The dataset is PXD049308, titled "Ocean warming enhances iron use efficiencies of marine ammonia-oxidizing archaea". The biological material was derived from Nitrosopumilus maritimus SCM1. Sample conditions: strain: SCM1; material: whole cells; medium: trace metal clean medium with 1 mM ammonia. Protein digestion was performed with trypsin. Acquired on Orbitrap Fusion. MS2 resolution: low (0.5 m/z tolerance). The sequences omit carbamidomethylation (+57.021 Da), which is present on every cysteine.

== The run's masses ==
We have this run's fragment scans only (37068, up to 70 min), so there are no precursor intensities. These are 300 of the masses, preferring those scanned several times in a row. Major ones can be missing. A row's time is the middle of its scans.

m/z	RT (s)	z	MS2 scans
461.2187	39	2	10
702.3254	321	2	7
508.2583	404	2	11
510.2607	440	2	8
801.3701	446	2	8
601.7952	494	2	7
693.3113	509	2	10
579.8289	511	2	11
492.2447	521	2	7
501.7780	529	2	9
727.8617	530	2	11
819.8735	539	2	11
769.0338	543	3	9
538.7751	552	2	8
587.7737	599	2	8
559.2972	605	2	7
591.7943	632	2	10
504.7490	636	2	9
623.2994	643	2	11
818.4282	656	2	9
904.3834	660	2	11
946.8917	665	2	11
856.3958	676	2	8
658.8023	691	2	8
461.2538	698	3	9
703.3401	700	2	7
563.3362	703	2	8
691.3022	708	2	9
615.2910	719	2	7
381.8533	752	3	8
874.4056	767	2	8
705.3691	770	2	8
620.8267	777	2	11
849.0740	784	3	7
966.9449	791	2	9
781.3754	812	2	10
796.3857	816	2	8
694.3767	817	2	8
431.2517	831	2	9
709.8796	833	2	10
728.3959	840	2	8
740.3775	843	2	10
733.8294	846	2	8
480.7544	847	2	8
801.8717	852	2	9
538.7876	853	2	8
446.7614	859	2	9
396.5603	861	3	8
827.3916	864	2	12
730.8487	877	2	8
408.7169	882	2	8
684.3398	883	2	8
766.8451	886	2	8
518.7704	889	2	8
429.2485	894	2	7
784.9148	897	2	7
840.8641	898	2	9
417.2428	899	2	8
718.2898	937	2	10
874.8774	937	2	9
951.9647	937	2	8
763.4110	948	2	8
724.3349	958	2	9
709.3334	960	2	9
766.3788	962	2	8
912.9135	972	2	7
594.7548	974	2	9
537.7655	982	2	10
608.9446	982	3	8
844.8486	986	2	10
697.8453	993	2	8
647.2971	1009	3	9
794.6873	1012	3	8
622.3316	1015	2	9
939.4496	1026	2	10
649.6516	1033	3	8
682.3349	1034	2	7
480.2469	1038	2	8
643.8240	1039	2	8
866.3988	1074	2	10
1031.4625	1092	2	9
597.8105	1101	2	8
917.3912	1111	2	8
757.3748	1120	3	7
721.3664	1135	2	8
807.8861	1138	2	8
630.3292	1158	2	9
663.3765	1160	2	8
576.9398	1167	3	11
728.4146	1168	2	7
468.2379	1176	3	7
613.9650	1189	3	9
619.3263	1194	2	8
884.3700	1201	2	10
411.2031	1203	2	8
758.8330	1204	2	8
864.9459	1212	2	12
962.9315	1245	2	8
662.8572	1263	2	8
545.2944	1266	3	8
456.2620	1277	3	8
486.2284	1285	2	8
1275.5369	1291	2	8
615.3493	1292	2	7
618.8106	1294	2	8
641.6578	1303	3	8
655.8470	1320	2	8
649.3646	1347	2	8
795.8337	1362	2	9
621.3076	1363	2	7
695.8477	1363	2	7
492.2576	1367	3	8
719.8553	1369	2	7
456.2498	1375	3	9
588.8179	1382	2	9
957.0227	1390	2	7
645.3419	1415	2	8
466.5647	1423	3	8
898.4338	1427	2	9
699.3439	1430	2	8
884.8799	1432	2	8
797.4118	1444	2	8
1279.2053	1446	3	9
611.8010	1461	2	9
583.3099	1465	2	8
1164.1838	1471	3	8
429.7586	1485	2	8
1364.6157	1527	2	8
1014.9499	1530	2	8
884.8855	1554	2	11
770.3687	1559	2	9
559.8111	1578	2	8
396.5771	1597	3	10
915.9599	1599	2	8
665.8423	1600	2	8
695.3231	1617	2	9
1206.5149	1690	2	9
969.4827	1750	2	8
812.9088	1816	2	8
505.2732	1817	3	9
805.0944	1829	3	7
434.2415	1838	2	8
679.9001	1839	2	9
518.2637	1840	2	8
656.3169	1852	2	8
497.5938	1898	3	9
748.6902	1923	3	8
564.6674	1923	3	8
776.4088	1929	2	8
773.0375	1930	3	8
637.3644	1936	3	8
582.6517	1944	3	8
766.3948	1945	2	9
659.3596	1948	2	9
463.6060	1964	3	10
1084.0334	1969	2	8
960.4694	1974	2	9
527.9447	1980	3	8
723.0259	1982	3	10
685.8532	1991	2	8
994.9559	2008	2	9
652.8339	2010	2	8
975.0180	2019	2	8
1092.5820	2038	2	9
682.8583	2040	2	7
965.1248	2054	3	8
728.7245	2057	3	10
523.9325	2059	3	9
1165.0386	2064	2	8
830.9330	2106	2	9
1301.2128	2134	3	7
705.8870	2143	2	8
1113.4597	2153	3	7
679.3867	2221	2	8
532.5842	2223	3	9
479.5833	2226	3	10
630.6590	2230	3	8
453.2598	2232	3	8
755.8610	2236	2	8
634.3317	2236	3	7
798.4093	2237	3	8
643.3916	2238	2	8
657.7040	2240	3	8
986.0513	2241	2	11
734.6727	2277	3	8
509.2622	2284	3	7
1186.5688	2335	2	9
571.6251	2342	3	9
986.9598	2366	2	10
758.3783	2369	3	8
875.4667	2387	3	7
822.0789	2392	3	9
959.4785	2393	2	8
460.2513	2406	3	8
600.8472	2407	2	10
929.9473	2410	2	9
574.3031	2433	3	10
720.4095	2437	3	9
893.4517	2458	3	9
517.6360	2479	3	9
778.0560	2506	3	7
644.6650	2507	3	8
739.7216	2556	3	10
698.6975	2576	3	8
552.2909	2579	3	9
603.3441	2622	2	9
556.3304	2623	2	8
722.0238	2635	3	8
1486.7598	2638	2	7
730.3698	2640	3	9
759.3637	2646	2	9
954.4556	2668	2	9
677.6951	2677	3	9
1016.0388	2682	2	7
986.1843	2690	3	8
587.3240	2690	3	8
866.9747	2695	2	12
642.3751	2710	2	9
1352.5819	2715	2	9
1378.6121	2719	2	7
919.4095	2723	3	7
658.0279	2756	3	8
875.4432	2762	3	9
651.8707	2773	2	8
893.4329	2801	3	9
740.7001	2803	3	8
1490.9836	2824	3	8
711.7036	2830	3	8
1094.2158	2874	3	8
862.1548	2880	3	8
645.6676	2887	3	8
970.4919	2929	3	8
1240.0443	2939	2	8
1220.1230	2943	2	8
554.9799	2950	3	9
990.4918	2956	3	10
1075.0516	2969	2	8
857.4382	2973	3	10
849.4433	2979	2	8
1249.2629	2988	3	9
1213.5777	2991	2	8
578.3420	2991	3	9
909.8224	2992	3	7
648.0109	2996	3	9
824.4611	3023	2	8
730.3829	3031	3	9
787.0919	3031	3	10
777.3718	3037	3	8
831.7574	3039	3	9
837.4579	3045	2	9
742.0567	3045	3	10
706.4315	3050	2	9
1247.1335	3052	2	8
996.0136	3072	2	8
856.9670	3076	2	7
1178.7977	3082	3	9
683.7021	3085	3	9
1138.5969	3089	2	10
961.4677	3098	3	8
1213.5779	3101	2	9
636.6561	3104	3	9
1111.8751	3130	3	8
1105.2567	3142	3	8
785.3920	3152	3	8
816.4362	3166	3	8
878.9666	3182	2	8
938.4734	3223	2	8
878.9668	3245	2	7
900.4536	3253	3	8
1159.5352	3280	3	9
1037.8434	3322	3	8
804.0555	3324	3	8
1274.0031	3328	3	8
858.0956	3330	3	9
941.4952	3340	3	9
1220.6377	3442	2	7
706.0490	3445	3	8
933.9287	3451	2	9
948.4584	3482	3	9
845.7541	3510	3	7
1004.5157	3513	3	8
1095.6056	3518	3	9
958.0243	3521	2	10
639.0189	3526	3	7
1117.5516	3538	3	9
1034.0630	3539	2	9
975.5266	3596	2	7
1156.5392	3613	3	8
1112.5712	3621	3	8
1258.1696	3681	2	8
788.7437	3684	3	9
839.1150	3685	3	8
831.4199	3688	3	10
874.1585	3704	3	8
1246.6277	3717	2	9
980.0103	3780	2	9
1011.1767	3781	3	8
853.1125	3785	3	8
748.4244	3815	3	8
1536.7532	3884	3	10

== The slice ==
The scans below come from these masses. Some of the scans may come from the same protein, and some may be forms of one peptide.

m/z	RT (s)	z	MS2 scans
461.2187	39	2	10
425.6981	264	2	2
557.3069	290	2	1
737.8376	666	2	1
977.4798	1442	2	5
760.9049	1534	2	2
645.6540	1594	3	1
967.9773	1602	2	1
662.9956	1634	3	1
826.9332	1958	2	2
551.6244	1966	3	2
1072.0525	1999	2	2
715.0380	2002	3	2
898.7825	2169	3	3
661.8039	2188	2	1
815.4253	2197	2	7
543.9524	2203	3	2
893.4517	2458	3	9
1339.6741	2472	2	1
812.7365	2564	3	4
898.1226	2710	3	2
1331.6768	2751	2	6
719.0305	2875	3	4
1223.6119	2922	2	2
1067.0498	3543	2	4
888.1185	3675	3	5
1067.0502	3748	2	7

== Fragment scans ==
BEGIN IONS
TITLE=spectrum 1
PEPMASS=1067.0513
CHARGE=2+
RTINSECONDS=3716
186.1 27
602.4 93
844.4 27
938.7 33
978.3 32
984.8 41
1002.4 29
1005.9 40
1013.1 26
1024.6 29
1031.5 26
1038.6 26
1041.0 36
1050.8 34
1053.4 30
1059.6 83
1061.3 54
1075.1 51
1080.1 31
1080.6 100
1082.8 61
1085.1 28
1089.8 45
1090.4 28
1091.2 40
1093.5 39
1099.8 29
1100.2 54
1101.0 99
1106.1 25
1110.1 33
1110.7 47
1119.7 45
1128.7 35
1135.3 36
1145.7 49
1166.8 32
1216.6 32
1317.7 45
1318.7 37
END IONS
Proposed peptide: NVVEFNLTGESVELPIMGGK
Estimated confidence: 60%
Fragment ions:
186.1 a2 or y2-H2O
602.4 y6
844.4 y8
1216.6 y12
1317.7 y13
1318.7 y13 M+1

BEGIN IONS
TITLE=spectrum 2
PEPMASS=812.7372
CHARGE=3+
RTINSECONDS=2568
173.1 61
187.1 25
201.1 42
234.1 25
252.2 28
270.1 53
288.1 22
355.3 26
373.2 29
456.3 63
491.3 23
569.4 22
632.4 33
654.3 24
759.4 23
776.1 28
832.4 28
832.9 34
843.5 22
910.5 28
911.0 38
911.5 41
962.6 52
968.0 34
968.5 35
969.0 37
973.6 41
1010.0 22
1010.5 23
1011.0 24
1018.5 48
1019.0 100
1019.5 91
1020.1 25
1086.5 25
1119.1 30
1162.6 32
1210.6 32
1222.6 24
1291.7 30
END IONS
Proposed peptide: LSSITDGVITNLHNGEMYWASK
Estimated confidence: 99%
Fragment ions:
173.1 a2
201.1 b2
234.1 y2
270.1 b3-H2O
288.1 b3
373.2 a4
491.3 y4
654.3 y5
776.1 y13^2+
832.4 y14^2+
910.5 y16^2+
968.0 y17^2+
973.6 b18^2+
1018.5 y18^2+
1222.6 y10

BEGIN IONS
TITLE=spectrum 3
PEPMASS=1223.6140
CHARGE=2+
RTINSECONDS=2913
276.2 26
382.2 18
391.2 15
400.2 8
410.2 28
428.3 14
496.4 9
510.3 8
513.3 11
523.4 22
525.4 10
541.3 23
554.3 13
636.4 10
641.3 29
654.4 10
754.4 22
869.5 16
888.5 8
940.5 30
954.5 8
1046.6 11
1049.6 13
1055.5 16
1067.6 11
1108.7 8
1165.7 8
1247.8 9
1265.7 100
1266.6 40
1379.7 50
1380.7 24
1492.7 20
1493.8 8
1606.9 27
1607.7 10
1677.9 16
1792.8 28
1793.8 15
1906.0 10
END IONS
Proposed peptide: EAGGLLLDANLNPLDADLSYDTR
Estimated confidence: 99%
Fragment ions:
276.2 y2
391.2 y3
400.2 a5
410.2 b5-H2O
428.3 b5
513.3 a6
523.4 b6-H2O
541.3 b6
554.3 y4
636.4 b7-H2O
641.3 y5
654.4 b7
754.4 y6
869.5 y7
940.5 y8
954.5 b10
1049.6 b11-H2O
1055.5 y9
1067.6 b11
1265.7 y11
1266.6 y11 M+1
1379.7 y12
1380.7 y12 M+1
1492.7 y13
1493.8 y13 M+1
1606.9 y14
1607.7 y14 M+1
1677.9 y15
1792.8 y16
1793.8 y16 M+1
1906.0 y17

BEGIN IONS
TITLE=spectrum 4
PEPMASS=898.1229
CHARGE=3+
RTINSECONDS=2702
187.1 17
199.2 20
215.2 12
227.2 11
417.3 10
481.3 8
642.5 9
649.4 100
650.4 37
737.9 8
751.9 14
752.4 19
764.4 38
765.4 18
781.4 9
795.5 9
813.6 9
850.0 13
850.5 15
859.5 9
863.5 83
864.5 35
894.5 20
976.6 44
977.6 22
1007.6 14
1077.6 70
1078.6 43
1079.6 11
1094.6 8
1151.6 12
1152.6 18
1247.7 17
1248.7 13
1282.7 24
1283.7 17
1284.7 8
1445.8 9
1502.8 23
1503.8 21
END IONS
Proposed peptide: LIGMDQHVLSGMYGITIVDPANGYK
Estimated confidence: 99%
Fragment ions:
199.2 a2
227.2 b2
481.3 y4
649.4 y6
650.4 y6 M+1
751.9 b14^2+
764.4 y7
765.4 y7 M+1
795.5 b7
850.0 b16-H2O^2+
863.5 y8
864.5 y8 M+1
894.5 b8
976.6 y9
977.6 y9 M+1
1007.6 b9
1077.6 y10
1078.6 y10 M+1
1094.6 b10
1151.6 b11
1247.7 y12
1248.7 y12 M+1
1282.7 b12
1283.7 b12 M+1
1445.8 b13
1502.8 b14
1503.8 b14 M+1

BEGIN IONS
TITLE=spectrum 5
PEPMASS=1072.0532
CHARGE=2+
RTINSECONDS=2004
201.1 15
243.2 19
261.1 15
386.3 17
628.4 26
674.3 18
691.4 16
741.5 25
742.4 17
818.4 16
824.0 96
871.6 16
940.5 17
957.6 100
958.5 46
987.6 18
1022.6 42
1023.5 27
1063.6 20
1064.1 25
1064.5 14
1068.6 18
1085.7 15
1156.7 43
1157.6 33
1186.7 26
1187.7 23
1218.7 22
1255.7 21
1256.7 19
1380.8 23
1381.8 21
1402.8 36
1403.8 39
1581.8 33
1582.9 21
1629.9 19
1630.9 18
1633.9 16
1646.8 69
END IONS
Proposed peptide: GDVNKNIFVAQPWNGLENK
Estimated confidence: 99%
Fragment ions:
243.2 y2-H2O
261.1 y2
386.3 b4
628.4 b6
674.3 y6
741.5 b7
871.6 b8-NH3
940.5 y8-NH3
957.6 y8
958.5 y8 M+1
987.6 b9
1068.6 y9-NH3
1085.7 y9
1156.7 y10
1157.6 y10 M+1
1186.7 b11
1187.7 b11 M+1
1255.7 y11
1256.7 y11 M+1
1402.8 y12
1403.8 y12 M+1
1629.9 y14
1630.9 y14 M+1

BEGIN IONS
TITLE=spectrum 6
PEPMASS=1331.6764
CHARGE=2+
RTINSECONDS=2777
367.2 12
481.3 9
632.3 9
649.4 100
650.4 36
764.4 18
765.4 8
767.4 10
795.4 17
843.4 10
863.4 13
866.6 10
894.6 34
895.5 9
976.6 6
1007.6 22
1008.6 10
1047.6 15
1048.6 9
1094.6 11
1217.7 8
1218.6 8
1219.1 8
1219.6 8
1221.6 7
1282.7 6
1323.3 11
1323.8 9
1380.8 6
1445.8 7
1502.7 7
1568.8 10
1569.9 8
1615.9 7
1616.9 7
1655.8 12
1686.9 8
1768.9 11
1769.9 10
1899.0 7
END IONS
Proposed peptide: LIGMDQHVLSGMYGIAIVDPANGYK
Estimated confidence: 99%
Fragment ions:
367.2 y3
481.3 y4
632.3 y6-NH3
649.4 y6
650.4 y6 M+1
764.4 y7
765.4 y7 M+1
767.4 a7
795.4 b7
863.4 y8
866.6 a8
894.6 b8
895.5 b8 M+1
976.6 y9
1007.6 b9
1008.6 b9 M+1
1047.6 y10
1048.6 y10 M+1
1094.6 b10
1217.7 y12
1219.1 y23^2+
1282.7 b12
1380.8 y13
1445.8 b13
1502.7 b14
1568.8 y15
1569.9 y15 M+1
1615.9 b15
1616.9 b15 M+1
1655.8 y16
1686.9 b16
1768.9 y17
1769.9 y17 M+1
1899.0 b18

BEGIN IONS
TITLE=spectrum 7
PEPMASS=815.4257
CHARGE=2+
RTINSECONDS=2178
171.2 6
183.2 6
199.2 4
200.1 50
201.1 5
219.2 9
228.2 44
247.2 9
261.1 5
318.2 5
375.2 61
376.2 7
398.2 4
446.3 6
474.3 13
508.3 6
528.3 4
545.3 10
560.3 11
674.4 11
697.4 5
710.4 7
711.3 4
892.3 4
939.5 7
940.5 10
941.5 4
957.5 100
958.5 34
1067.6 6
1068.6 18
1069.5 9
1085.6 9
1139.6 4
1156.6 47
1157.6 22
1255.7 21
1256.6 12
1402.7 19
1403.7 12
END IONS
Against scan 5, the neutral mass is about 513.25 Da lighter. The peaks in common include that scan's y2, y6, y8, y9, y10, y11 and y12. Moved by the same mass: scan 5's b7 to 228.2 (b2 here), b9 to 474.3 (b4 here).
Proposed peptide: NIFVAQPWNGLENK
Estimated confidence: 99%
Fragment ions:
200.1 a2
228.2 b2
261.1 y2
375.2 b3
376.2 b3 M+1
446.3 a4
474.3 b4
528.3 b5-NH3
545.3 b5
560.3 y5
674.4 y6
940.5 y8-NH3
941.5 y8-NH3 M+1
957.5 y8
958.5 y8 M+1
1067.6 y9-H2O
1068.6 y9-NH3
1069.5 y9-NH3 M+1
1085.6 y9
1139.6 y10-NH3
1156.6 y10
1157.6 y10 M+1
1255.7 y11
1256.6 y11 M+1
1402.7 y12
1403.7 y12 M+1

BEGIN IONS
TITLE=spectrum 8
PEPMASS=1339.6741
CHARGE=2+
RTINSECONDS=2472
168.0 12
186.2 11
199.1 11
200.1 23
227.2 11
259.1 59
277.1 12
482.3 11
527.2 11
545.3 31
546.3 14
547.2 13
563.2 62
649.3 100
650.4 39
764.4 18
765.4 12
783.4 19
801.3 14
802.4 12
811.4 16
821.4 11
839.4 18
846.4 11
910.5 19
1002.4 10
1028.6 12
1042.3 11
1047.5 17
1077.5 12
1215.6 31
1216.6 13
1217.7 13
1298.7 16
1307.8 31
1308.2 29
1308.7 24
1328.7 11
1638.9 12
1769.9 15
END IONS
Against scan 6, this peptide measures about 16.00 Da heavier. Recurring here: scan 6's y6, y7, y10 and y12. Moved by the same mass: that scan's b7 to 811.4, b8 to 910.5, b12 to 1298.7.
Proposed peptide: LIGM(+15.99)DQHVLSGMYGIAIVDPANGYK
Estimated confidence: 90%
Fragment ions:
199.1 a2
227.2 b2
546.3 b5
649.3 y6
650.4 y6 M+1
764.4 y7
765.4 y7 M+1
783.4 a7
811.4 b7
846.4 y8-NH3
910.5 b8
1047.5 y10
1217.7 y12
1298.7 b12
1638.9 y16-NH3

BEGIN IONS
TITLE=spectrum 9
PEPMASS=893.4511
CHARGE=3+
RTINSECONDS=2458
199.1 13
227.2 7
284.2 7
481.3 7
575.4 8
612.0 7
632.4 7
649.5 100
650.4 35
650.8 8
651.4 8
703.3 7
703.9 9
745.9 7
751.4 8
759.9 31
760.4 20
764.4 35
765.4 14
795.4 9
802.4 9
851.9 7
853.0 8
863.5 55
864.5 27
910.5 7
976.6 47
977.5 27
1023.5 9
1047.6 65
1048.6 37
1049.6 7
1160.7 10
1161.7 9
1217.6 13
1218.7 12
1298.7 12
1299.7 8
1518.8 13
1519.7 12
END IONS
Same neutral mass as scan 8, at another charge and at about the same time. Recurring here: that scan's b2, b8, b12, y6, y7 and y10.
Proposed peptide: LIGM(+15.99)DQHVLSGMYGIAIVDPANGYK
Estimated confidence: 80%
Also possible: LIGMDQHVLSGM(+15.99)YGIAIVDPANGYK [15%]
Positional isomers that this scan does not fully resolve.
Fragment ions for the first candidate:
199.1 a2
227.2 b2
284.2 b3
481.3 y4
575.4 b11-H2O^2+
632.4 y6-NH3
649.5 y6
650.4 y6 M+1
759.9 b14^2+
764.4 y7
765.4 y7 M+1
851.9 b16^2+
863.5 y8
864.5 y8 M+1
910.5 b8
976.6 y9
977.5 y9 M+1
1023.5 b9
1047.6 y10
1048.6 y10 M+1
1160.7 y11
1161.7 y11 M+1
1217.6 y12 or y23-H2O^2+
1298.7 b12
1299.7 b12 M+1
1518.8 b14
1519.7 b14 M+1

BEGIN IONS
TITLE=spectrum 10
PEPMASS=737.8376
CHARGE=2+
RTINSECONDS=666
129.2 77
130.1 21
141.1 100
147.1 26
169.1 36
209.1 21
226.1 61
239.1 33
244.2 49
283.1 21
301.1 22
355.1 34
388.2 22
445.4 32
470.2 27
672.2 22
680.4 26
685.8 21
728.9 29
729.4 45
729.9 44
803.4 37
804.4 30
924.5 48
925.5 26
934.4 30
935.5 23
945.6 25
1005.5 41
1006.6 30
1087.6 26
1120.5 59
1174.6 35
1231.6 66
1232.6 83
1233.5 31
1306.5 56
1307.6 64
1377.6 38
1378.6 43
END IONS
Proposed peptide: DKGSYFNQEQMK
Estimated confidence: 99%
Fragment ions:
129.2 y1-H2O
147.1 y1
226.1 b2-H2O
244.2 b2
283.1 b3-H2O
301.1 b3
388.2 b4
680.4 b6-H2O or y11^2+
728.9 p-H2O^2+
924.5 y7
925.5 y7 M+1
1087.6 y8
1174.6 y9
1231.6 y10

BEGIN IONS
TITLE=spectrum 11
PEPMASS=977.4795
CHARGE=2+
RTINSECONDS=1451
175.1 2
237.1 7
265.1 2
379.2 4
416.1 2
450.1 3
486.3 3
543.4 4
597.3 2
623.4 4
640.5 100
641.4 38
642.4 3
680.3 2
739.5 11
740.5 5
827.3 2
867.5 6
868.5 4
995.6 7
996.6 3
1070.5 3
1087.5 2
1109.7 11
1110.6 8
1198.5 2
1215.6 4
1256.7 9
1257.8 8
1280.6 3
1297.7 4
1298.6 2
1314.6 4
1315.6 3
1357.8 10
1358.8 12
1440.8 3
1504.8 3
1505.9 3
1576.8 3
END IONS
Proposed peptide: TYNAM(+15.99)TFNQQVPGPTLR
Estimated confidence: 99%
Fragment ions:
175.1 y1
237.1 a2
265.1 b2
379.2 b3
450.1 b4
486.3 y4
543.4 y5
597.3 b5
623.4 y6-NH3
640.5 y6
641.4 y6 M+1
680.3 b6-H2O
739.5 y7
740.5 y7 M+1
827.3 b7-H2O
867.5 y8
868.5 y8 M+1
995.6 y9
996.6 y9 M+1
1070.5 b9-NH3
1087.5 b9
1109.7 y10
1110.6 y10 M+1
1198.5 b10-NH3
1215.6 b10
1256.7 y11
1257.8 y11 M+1
1297.7 b11-NH3
1298.6 b11-NH3 M+1
1314.6 b11
1315.6 b11 M+1
1357.8 y12
1504.8 y13
1505.9 y13 M+1

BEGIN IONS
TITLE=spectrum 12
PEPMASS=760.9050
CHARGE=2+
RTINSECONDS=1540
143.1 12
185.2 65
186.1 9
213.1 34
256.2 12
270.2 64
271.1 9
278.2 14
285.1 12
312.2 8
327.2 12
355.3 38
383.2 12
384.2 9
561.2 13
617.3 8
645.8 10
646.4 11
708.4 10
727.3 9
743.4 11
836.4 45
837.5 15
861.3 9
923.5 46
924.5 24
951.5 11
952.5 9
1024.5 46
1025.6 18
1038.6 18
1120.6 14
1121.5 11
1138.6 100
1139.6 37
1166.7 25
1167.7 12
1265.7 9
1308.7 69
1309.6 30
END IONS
Proposed peptide: IVGINTSGASTELMK
Estimated confidence: 99%
Fragment ions:
185.2 a2
213.1 b2
270.2 b3
278.2 y2
355.3 a4
383.2 b4
617.3 y12-H2O^2+
645.8 y13-H2O^2+
708.4 y6
836.4 y8
837.5 y8 M+1
923.5 y9
924.5 y9 M+1
1024.5 y10
1025.6 y10 M+1
1120.6 y11-H2O
1138.6 y11
1139.6 y11 M+1
1308.7 y13
1309.6 y13 M+1

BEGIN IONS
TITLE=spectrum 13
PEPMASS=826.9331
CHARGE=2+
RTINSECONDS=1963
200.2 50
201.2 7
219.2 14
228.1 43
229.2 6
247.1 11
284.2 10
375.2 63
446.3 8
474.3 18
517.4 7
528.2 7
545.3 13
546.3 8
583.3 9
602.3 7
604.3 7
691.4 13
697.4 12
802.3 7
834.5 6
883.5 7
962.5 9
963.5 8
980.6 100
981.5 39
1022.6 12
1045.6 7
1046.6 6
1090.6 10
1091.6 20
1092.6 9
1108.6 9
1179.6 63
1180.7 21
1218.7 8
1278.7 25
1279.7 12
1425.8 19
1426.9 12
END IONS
Proposed peptide: NIFVAQPWNGLEHK
Estimated confidence: 99%
Fragment ions:
200.2 a2
228.1 b2
284.2 y2
375.2 b3
446.3 a4
474.3 b4
517.4 a5
528.2 b5-NH3
545.3 b5
583.3 y5
697.4 y6
883.5 y7
962.5 y8-H2O
980.6 y8
981.5 y8 M+1
1090.6 y9-H2O
1091.6 y9-NH3
1092.6 y9-NH3 M+1
1108.6 y9
1179.6 y10
1180.7 y10 M+1
1278.7 y11
1279.7 y11 M+1
1425.8 y12
1426.9 y12 M+1

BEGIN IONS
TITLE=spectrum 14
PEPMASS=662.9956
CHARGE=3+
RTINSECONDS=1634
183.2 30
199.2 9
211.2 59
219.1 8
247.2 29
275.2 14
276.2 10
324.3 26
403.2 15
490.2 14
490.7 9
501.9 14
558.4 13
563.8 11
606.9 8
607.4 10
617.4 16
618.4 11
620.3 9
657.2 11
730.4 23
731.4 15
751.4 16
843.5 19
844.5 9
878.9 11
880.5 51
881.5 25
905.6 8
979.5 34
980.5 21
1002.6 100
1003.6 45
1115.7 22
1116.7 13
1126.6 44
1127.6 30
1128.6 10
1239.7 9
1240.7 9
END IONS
Proposed peptide: (-17.03)-QYQSQLLFVENDQHVR
Estimated confidence: 90%
Fragment ions:
247.2 a2
275.2 b2
403.2 b3
490.2 b4
657.2 p-H2O^3+
751.4 y6-NH3
880.5 y7-NH3
881.5 y7-NH3 M+1
979.5 y8-NH3
980.5 y8-NH3 M+1
1126.6 y9-NH3
1127.6 y9-NH3 M+1
1239.7 y10-NH3

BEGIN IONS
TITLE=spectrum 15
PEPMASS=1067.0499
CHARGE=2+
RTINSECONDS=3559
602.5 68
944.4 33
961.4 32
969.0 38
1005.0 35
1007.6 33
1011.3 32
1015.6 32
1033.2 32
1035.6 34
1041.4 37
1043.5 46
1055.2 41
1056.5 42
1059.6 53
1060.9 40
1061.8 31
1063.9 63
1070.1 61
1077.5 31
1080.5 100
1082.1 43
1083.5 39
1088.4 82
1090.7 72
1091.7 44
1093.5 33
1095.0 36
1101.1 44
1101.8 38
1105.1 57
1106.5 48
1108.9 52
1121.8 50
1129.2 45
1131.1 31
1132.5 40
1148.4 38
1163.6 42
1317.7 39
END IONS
Proposed peptide: NVVEFNLTGESVELPIMGGK
Estimated confidence: 60%
Fragment ions:
602.5 y6
1317.7 y13

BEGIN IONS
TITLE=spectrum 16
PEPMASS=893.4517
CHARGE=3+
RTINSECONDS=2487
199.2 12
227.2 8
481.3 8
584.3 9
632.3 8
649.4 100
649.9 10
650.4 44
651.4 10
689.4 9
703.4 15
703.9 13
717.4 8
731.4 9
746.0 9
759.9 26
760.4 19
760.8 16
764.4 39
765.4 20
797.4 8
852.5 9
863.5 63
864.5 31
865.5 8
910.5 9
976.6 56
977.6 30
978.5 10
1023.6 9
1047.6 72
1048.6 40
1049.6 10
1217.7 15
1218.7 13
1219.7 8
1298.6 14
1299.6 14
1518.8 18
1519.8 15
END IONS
The same neutral mass as scan 8, at another charge and at about the same time. The peaks in common include scan 8's b2, b8, b12, y6, y7, y10 and y12.
Proposed peptide: LIGM(+15.99)DQHVLSGMYGIAIVDPANGYK
Estimated confidence: 98%
Fragment ions:
199.2 a2
227.2 b2
481.3 y4
584.3 b11^2+
632.3 y6-NH3
649.4 y6
649.9 b12^2+
731.4 b13^2+
759.9 b14^2+
764.4 y7
765.4 y7 M+1
863.5 y8
864.5 y8 M+1
910.5 b8
976.6 y9
977.6 y9 M+1
1023.6 b9
1047.6 y10
1048.6 y10 M+1
1217.7 y12
1218.7 y12 M+1
1298.6 b12
1299.6 b12 M+1
1518.8 b14
1519.8 b14 M+1

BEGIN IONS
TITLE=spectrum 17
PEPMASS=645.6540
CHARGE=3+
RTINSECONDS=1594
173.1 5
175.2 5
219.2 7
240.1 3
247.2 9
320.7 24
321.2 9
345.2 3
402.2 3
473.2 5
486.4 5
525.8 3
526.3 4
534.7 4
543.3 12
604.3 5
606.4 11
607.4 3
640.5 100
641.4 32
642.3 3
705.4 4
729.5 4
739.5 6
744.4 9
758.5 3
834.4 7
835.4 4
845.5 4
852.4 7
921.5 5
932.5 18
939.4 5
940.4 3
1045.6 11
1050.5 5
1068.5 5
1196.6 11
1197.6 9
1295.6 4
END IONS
Proposed peptide: TYHAMTFSEQVPGPTLR
Estimated confidence: 99%
Fragment ions:
175.2 y1
247.2 b2-H2O
320.7 y6^2+
402.2 b3
473.2 b4
486.4 y4
525.8 b9-H2O^2+
534.7 b9^2+
543.3 y5
604.3 b5
640.5 y6
641.4 y6 M+1
705.4 b6
739.5 y7
758.5 y14-H2O^2+
834.4 b7-H2O
835.4 b7-H2O M+1
852.4 b7
921.5 b8-H2O
939.4 b8
940.4 b8 M+1
1050.5 b9-H2O
1068.5 b9
1196.6 b10
1197.6 b10 M+1
1295.6 b11

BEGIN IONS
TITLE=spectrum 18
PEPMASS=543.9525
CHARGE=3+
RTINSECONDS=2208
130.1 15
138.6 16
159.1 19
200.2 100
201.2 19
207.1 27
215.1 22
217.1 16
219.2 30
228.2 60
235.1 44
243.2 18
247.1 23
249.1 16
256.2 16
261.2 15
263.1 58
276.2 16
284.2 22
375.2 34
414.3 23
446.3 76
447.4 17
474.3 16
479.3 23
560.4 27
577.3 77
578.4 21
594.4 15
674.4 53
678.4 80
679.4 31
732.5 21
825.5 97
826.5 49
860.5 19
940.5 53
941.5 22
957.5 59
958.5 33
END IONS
Same neutral mass as scan 7, in a different charge state. Shared peaks include scan 7's b2, b3, b4, y2, y5, y6 and y8.
Proposed peptide: NIFVAQPWNGLENK
Estimated confidence: 99%
Fragment ions:
130.1 y1-NH3
159.1 imm W
200.2 a2
228.2 b2
243.2 y2-H2O
261.2 y2
375.2 b3
446.3 a4
474.3 b4
560.4 y5
674.4 y6
860.5 y7
957.5 y8
958.5 y8 M+1

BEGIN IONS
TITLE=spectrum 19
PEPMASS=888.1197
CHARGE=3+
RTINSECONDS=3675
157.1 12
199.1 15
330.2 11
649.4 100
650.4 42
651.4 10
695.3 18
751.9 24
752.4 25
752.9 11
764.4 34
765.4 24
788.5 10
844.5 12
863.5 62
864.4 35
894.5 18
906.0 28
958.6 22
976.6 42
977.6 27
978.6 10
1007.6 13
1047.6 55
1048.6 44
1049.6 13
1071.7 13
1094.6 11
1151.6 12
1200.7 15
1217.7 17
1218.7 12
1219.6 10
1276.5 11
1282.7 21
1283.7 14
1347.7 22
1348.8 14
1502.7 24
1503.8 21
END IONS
Same neutral mass as scan 6, at another charge, but 15 min later. The peaks in common include that scan's b12, b14, y6, y7, y8, y9, y10 and y12.
Proposed peptide: LIGMDQHVLSGMYGIAIVDPANGYK
Estimated confidence: 99%
Fragment ions:
199.1 a2
649.4 y6
650.4 y6 M+1
751.9 b14^2+
764.4 y7
863.5 y8
864.4 y8 M+1
894.5 b8
958.6 y9-H2O
976.6 y9
977.6 y9 M+1
1007.6 b9
1047.6 y10
1048.6 y10 M+1
1094.6 b10
1151.6 b11
1200.7 y12-NH3
1217.7 y12
1282.7 b12
1283.7 b12 M+1
1502.7 b14
1503.8 b14 M+1

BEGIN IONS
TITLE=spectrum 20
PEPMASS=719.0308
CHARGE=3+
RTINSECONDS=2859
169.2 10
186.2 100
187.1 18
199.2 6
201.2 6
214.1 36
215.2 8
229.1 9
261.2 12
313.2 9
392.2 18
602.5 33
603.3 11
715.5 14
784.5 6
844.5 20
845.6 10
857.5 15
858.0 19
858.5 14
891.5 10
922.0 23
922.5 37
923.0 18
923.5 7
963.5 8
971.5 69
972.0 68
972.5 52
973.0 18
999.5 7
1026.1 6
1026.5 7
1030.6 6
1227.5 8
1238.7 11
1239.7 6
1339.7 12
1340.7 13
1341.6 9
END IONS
Proposed peptide: NVVEFNLTGESVELPIMGGK with a sodium ion in place of a proton (+21.982 Da) (unlocalised)
Estimated confidence: 90%
Fragment ions:
186.2 a2 or y2-H2O
214.1 b2
261.2 y3
313.2 b3
392.2 y4
602.5 y6
603.3 y6 M+1
715.5 y7
844.5 y8
845.6 y8 M+1
857.5 y16^2+
922.0 y17^2+
971.5 y18^2+
1030.6 y10
1238.7 y12
1239.7 y12 M+1
1339.7 y13

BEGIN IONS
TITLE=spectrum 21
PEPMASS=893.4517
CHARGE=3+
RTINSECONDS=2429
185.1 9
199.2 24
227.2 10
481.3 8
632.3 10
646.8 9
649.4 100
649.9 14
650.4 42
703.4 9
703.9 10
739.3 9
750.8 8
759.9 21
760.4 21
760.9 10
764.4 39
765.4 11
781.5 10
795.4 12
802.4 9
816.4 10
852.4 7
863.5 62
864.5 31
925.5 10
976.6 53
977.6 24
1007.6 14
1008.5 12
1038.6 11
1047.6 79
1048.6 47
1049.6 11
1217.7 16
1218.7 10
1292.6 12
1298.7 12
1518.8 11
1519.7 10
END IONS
The same precursor as scan 16. A modification may sit on another residue here, which would move the fragments between the two sites. Recurring here: that scan's b14^2+, y4, y6, y7, y8, y9, y10 and y12.
Proposed peptide: LIGMDQHVLSGM(+15.99)YGIAIVDPANGYK
Estimated confidence: 98%
Fragment ions:
199.2 a2
227.2 b2
481.3 y4
632.3 y6-NH3
649.4 y6
649.9 b12^2+
750.8 b14-H2O^2+
759.9 b14^2+
764.4 y7
765.4 y7 M+1
795.4 b7
816.4 b15^2+
852.4 b16^2+
863.5 y8
864.5 y8 M+1
976.6 y9
977.6 y9 M+1
1007.6 b9
1047.6 y10
1048.6 y10 M+1
1217.7 y12
1218.7 y12 M+1
1298.7 b12
1518.8 b14
1519.7 b14 M+1

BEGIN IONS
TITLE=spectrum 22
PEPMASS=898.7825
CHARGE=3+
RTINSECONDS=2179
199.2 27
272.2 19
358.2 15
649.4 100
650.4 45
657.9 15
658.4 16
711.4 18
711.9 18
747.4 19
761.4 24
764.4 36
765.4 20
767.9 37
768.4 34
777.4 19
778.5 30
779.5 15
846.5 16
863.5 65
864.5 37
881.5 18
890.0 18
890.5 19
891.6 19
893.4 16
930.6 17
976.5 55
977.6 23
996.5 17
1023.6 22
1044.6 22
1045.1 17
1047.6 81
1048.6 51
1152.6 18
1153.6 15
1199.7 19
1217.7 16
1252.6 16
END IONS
Against scan 8, the neutral mass is about 15.99 Da heavier. Shared peaks include scan 8's y6, y7, y10 and y12.
Proposed peptide: LIGM(+15.99)DQHVLSGM(+15.99)YGIAIVDPANGYK
Estimated confidence: 90%
Fragment ions:
199.2 a2
649.4 y6
650.4 y6 M+1
657.9 b12^2+
747.4 y7-NH3
764.4 y7
765.4 y7 M+1
767.9 b14^2+
846.5 y8-NH3
863.5 y8
864.5 y8 M+1
893.4 b8-NH3 or y17^2+
976.5 y9
977.6 y9 M+1
1023.6 b9
1047.6 y10
1048.6 y10 M+1
1199.7 y12-H2O
1217.7 y12

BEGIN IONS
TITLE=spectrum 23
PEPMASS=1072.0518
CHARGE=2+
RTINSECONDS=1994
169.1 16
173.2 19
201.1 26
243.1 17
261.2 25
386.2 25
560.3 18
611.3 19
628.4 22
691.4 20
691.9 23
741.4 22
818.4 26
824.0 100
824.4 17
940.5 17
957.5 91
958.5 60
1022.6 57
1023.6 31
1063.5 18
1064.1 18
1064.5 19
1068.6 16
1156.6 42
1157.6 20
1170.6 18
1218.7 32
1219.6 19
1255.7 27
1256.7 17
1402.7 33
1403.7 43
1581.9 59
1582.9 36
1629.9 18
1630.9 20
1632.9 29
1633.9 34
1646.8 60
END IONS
The same precursor as scan 5 and at about the same time. The peaks in common include that scan's b6, b7, y2, y8, y10, y11, y12 and y14.
Proposed peptide: GDVNKNIFVAQPWNGLENK
Estimated confidence: 99%
Fragment ions:
173.2 b2
243.1 y2-H2O
261.2 y2
386.2 b4
560.3 y5
611.3 b6-NH3
628.4 b6
741.4 b7
940.5 y8-NH3
957.5 y8
958.5 y8 M+1
1068.6 y9-NH3
1156.6 y10
1157.6 y10 M+1
1255.7 y11
1256.7 y11 M+1
1402.7 y12
1629.9 y14
1630.9 y14 M+1

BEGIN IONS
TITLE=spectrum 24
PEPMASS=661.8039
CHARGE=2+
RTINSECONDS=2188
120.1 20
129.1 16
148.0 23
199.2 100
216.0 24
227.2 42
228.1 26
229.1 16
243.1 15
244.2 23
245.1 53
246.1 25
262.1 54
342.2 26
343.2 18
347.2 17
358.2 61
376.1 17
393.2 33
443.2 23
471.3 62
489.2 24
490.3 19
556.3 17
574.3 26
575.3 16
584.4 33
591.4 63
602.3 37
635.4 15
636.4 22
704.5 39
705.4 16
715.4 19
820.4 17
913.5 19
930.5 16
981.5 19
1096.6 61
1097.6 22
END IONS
Proposed peptide: ILDEIMSQMNE
Estimated confidence: 99%
Fragment ions:
148.0 y1
199.2 a2
227.2 b2
244.2 y2-H2O
245.1 y2-NH3
262.1 y2
342.2 b3
376.1 y3-NH3
393.2 y3
443.2 a4
471.3 b4
556.3 a5
584.4 b5
715.4 b6
913.5 b8-NH3
930.5 b8
981.5 y8
1096.6 y9
1097.6 y9 M+1

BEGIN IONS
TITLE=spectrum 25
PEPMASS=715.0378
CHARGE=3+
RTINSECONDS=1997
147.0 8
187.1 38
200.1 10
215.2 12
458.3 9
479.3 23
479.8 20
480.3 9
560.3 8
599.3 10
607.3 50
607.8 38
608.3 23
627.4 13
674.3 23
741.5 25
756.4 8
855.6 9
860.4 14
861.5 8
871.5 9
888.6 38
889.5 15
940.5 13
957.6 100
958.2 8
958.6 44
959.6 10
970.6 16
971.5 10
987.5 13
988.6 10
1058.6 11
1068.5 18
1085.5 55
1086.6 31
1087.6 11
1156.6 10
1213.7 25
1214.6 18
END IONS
Same neutral mass as scan 5, at another charge and at about the same time. Recurring here: scan 5's b7, b9, y6, y8, y9 and y10.
Proposed peptide: GDVNKNIFVAQPWNGLENK
Estimated confidence: 99%
Fragment ions:
147.0 y1
479.3 y8^2+
560.3 y5
674.3 y6
741.5 b7
860.4 y7
861.5 y7 M+1
871.5 b8-NH3
888.6 b8
889.5 b8 M+1
940.5 y8-NH3
957.6 y8
970.6 b9-NH3
971.5 b9-NH3 M+1
987.5 b9
988.6 b9 M+1
1058.6 b10
1068.5 y9-NH3
1085.5 y9
1086.6 y9 M+1
1156.6 y10

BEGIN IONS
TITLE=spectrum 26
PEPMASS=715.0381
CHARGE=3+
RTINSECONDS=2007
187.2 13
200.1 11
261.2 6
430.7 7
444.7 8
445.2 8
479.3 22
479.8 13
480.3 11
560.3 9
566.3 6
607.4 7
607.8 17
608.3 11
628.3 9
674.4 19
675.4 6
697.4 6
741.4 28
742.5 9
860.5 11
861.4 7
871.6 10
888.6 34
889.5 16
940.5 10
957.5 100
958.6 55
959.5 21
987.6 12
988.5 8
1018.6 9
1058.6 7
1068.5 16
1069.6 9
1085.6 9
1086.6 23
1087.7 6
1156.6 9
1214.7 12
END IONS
Same neutral mass as scan 5, at another charge and at about the same time. The peaks in common include scan 5's b7, b9, y2, y6, y8, y9 and y10.
Proposed peptide: GDVNKNIFVAQPWNGLENK
Estimated confidence: 99%
Fragment ions:
261.2 y2
430.7 y7^2+
444.7 b8^2+
479.3 y8^2+
560.3 y5
628.3 b6 or y11^2+
674.4 y6
675.4 y6 M+1
741.4 b7
742.5 b7 M+1
860.5 y7
861.4 y7 M+1
888.6 b8
889.5 b8 M+1
940.5 y8-NH3
957.5 y8
958.6 y8 M+1
987.6 b9
988.5 b9 M+1
1058.6 b10
1068.5 y9-NH3
1069.6 y9-NH3 M+1
1085.6 y9
1156.6 y10

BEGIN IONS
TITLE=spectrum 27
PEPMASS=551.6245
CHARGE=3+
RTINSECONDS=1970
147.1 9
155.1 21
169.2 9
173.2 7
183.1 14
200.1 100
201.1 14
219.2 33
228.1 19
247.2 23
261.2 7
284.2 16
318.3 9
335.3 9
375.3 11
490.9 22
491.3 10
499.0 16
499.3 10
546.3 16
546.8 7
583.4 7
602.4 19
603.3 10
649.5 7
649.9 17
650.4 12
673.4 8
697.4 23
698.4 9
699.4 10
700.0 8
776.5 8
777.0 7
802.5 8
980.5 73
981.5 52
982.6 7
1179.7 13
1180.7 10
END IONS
The same neutral mass as scan 13, at another charge and at about the same time. The peaks in common include that scan's b2, b3, y2, y5, y6, y8 and y10.
Proposed peptide: NIFVAQPWNGLEHK
Estimated confidence: 99%
Fragment ions:
147.1 y1
200.1 a2
228.1 b2
284.2 y2
375.3 b3
490.9 y8^2+
583.4 y5
673.4 b6
697.4 y6
698.4 y6 M+1
980.5 y8
981.5 y8 M+1
1179.7 y10
1180.7 y10 M+1

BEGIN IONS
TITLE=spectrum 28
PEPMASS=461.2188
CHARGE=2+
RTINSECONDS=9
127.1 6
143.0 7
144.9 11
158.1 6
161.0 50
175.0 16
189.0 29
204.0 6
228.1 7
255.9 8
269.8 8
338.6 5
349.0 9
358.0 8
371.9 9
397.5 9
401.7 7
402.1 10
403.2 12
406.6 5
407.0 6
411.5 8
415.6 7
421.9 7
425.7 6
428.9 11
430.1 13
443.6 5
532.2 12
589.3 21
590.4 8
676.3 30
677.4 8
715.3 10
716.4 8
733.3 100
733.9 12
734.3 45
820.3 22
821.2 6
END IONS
Proposed peptide: TSGSGELDR
Estimated confidence: 99%
Fragment ions:
158.1 y1-NH3
161.0 a2
175.0 y1
189.0 b2
228.1 b3-H2O
338.6 y6^2+
401.7 y8-H2O^2+
403.2 y3
532.2 y4
589.3 y5
590.4 y5 M+1
676.3 y6
677.4 y6 M+1
715.3 y7-H2O
733.3 y7
820.3 y8
821.2 y8 M+1

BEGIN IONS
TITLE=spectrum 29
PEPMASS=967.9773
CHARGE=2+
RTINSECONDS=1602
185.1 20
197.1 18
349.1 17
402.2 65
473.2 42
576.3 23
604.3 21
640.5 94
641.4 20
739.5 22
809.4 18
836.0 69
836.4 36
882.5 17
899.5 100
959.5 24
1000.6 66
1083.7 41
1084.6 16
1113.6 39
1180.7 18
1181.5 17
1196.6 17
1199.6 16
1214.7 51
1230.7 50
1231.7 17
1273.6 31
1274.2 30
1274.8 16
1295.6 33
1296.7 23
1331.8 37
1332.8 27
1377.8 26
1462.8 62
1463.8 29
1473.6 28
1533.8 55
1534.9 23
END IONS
The same neutral mass as scan 17, at another charge and at about the same time. Shared peaks include scan 17's b3, b4, b5, b10, b11, y6 and y7.
Proposed peptide: TYHAMTFSEQVPGPTLR
Estimated confidence: 99%
Fragment ions:
402.2 b3
473.2 b4
576.3 a5
604.3 b5
640.5 y6
641.4 y6 M+1
739.5 y7
836.0 y15^2+
1083.7 y10
1084.6 y10 M+1
1196.6 b10
1230.7 y11
1231.7 y11 M+1
1295.6 b11
1296.7 b11 M+1
1331.8 y12
1332.8 y12 M+1
1462.8 y13
1463.8 y13 M+1
1533.8 y14
1534.9 y14 M+1

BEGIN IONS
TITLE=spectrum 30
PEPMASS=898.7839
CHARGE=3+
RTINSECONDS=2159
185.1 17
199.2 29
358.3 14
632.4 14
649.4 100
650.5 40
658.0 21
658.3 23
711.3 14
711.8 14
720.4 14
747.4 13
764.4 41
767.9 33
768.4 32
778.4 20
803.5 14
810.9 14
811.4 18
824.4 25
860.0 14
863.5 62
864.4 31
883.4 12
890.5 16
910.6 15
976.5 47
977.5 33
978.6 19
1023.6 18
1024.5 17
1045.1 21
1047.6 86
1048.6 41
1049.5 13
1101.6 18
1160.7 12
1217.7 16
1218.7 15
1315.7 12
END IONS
Same precursor as scan 22 and at about the same time. The peaks in common include that scan's b12^2+, b14^2+, y6, y7, y8, y9, y10 and y12.
Proposed peptide: LIGM(+15.99)DQHVLSGM(+15.99)YGIAIVDPANGYK
Estimated confidence: 90%
Fragment ions:
199.2 a2
632.4 y6-NH3
649.4 y6
650.5 y6 M+1
658.0 b12^2+
747.4 y7-NH3
764.4 y7
767.9 b14^2+
811.4 b7
824.4 b15^2+
860.0 b16^2+
863.5 y8
864.4 y8 M+1
910.6 b8
976.5 y9
977.5 y9 M+1
1023.6 b9 or b19^2+
1047.6 y10
1048.6 y10 M+1
1160.7 y11
1217.7 y12
1218.7 y12 M+1

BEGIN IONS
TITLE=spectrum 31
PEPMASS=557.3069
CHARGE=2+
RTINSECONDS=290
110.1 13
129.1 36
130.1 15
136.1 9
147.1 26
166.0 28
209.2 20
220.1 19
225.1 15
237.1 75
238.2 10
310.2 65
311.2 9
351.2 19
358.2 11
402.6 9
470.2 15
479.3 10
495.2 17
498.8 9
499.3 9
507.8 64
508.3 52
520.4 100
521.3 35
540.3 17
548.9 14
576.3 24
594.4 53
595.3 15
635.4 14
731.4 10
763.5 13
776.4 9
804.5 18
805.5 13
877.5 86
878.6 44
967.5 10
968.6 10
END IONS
Proposed peptide: VHNKDPIYK
Estimated confidence: 99%
Fragment ions:
110.1 imm H
129.1 y1-H2O
136.1 imm Y
147.1 y1
209.2 a2
220.1 b2-NH3
237.1 b2
310.2 y2
351.2 b3
479.3 b4
498.8 y8-H2O^2+
507.8 y8^2+
520.4 y4
521.3 y4 M+1
576.3 b5-H2O
594.4 b5
595.3 b5 M+1
635.4 y5
763.5 y6
776.4 a7
804.5 b7
877.5 y7
878.6 y7 M+1
967.5 b8

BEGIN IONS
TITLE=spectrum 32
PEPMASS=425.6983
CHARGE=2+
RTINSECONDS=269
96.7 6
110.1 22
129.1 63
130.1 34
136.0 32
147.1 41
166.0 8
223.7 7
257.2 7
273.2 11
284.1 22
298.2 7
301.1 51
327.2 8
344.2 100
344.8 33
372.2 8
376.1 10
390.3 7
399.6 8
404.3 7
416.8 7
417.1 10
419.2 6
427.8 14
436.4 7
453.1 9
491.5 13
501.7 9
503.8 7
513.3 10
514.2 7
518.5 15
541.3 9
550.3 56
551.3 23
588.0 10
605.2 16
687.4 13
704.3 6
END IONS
Proposed peptide: YHCSGVK
Estimated confidence: 99%
Fragment ions:
110.1 imm H
129.1 y1-H2O
147.1 y1
273.2 a2
284.1 b2-NH3
301.1 b2
344.2 y6^2+
372.2 y4-H2O
390.3 y4
416.8 p-H2O^2+
550.3 y5
551.3 y5 M+1
605.2 b5
687.4 y6
704.3 b6

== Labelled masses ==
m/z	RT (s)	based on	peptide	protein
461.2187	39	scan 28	TSGSGELDR	Copper-containing nitrite reductase (A9A1P8)
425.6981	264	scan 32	YHCSGVK	Copper-containing nitrite reductase (A9A1P8)
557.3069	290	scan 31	VHNKDPIYK	Inositol-phosphate phosphatase (A9A336)
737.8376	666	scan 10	DKGSYFNQEQMK	Inositol-phosphate phosphatase (A9A336)
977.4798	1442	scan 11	TYNAM(+15.99)TFNQQVPGPTLR	Copper-containing nitrite reductase (A9A1P8)
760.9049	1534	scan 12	IVGINTSGASTELMK	Inositol-phosphate phosphatase (A9A336)
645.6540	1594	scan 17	TYHAMTFSEQVPGPTLR	a variant or close relative of Copper-containing nitrite reductase (A9A1P8)
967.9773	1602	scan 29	TYHAMTFSEQVPGPTLR	a variant or close relative of Copper-containing nitrite reductase (A9A1P8)
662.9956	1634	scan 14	(-17.03)-QYQSQLLFVENDQHVR	Copper-containing nitrite reductase (A9A1P8)
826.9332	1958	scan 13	NIFVAQPWNGLEHK	a variant or close relative of Copper-containing nitrite reductase (A9A1P8)
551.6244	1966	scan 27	NIFVAQPWNGLEHK	a variant or close relative of Copper-containing nitrite reductase (A9A1P8)
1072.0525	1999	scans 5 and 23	GDVNKNIFVAQPWNGLENK	Copper-containing nitrite reductase (A9A1P8)
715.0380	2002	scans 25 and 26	GDVNKNIFVAQPWNGLENK	Copper-containing nitrite reductase (A9A1P8)
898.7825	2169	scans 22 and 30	LIGM(+15.99)DQHVLSGM(+15.99)YGIAIVDPANGYK	Copper-containing nitrite reductase (A9A1P8)
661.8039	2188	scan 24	ILDEIMSQMNE	Inositol-phosphate phosphatase (A9A336)
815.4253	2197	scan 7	NIFVAQPWNGLENK	Copper-containing nitrite reductase (A9A1P8)
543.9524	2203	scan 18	NIFVAQPWNGLENK	Copper-containing nitrite reductase (A9A1P8)
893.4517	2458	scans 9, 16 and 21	LIGM(+15.99)DQHVLSGMYGIAIVDPANGYK	Copper-containing nitrite reductase (A9A1P8)
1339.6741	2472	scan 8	LIGM(+15.99)DQHVLSGMYGIAIVDPANGYK	Copper-containing nitrite reductase (A9A1P8)
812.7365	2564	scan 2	LSSITDGVITNLHNGEMYWASK	Inositol-phosphate phosphatase (A9A336)
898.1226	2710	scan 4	LIGMDQHVLSGMYGITIVDPANGYK	a variant or close relative of Copper-containing nitrite reductase (A9A1P8)
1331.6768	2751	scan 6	LIGMDQHVLSGMYGIAIVDPANGYK	Copper-containing nitrite reductase (A9A1P8)
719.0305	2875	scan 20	NVVEFNLTGESVELPIMGGK + a sodium ion in place of a proton (+21.982 Da) (site open)	Copper-containing nitrite reductase (A9A1P8)
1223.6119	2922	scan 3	EAGGLLLDANLNPLDADLSYDTR	Inositol-phosphate phosphatase (A9A336)
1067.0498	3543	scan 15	NVVEFNLTGESVELPIMGGK (uncertain)	Copper-containing nitrite reductase (A9A1P8), if the peptide is right
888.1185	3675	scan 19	LIGMDQHVLSGMYGIAIVDPANGYK	Copper-containing nitrite reductase (A9A1P8)
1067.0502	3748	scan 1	NVVEFNLTGESVELPIMGGK (uncertain)	Copper-containing nitrite reductase (A9A1P8), if the peptide is right

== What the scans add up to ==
- Scans 2, 3, 10, 12, 24 and 31: 6 peptides of Inositol-phosphate phosphatase (Nmar_0268, A9A336). These scans cover residues 112-169, 223-245 and 256-266 of its 266 residues.
- Scans 4, 5, 6, 7, 8, 9, 11, 13, 14, 16, 17, 18, 19, 20, 21, 22, 23, 25, 26, 27, 28, 29, 30 and 32: 11 peptides of Copper-containing nitrite reductase (Nmar_1667, A9A1P8) or of its close relatives. Scans 1 and 15 may belong here too.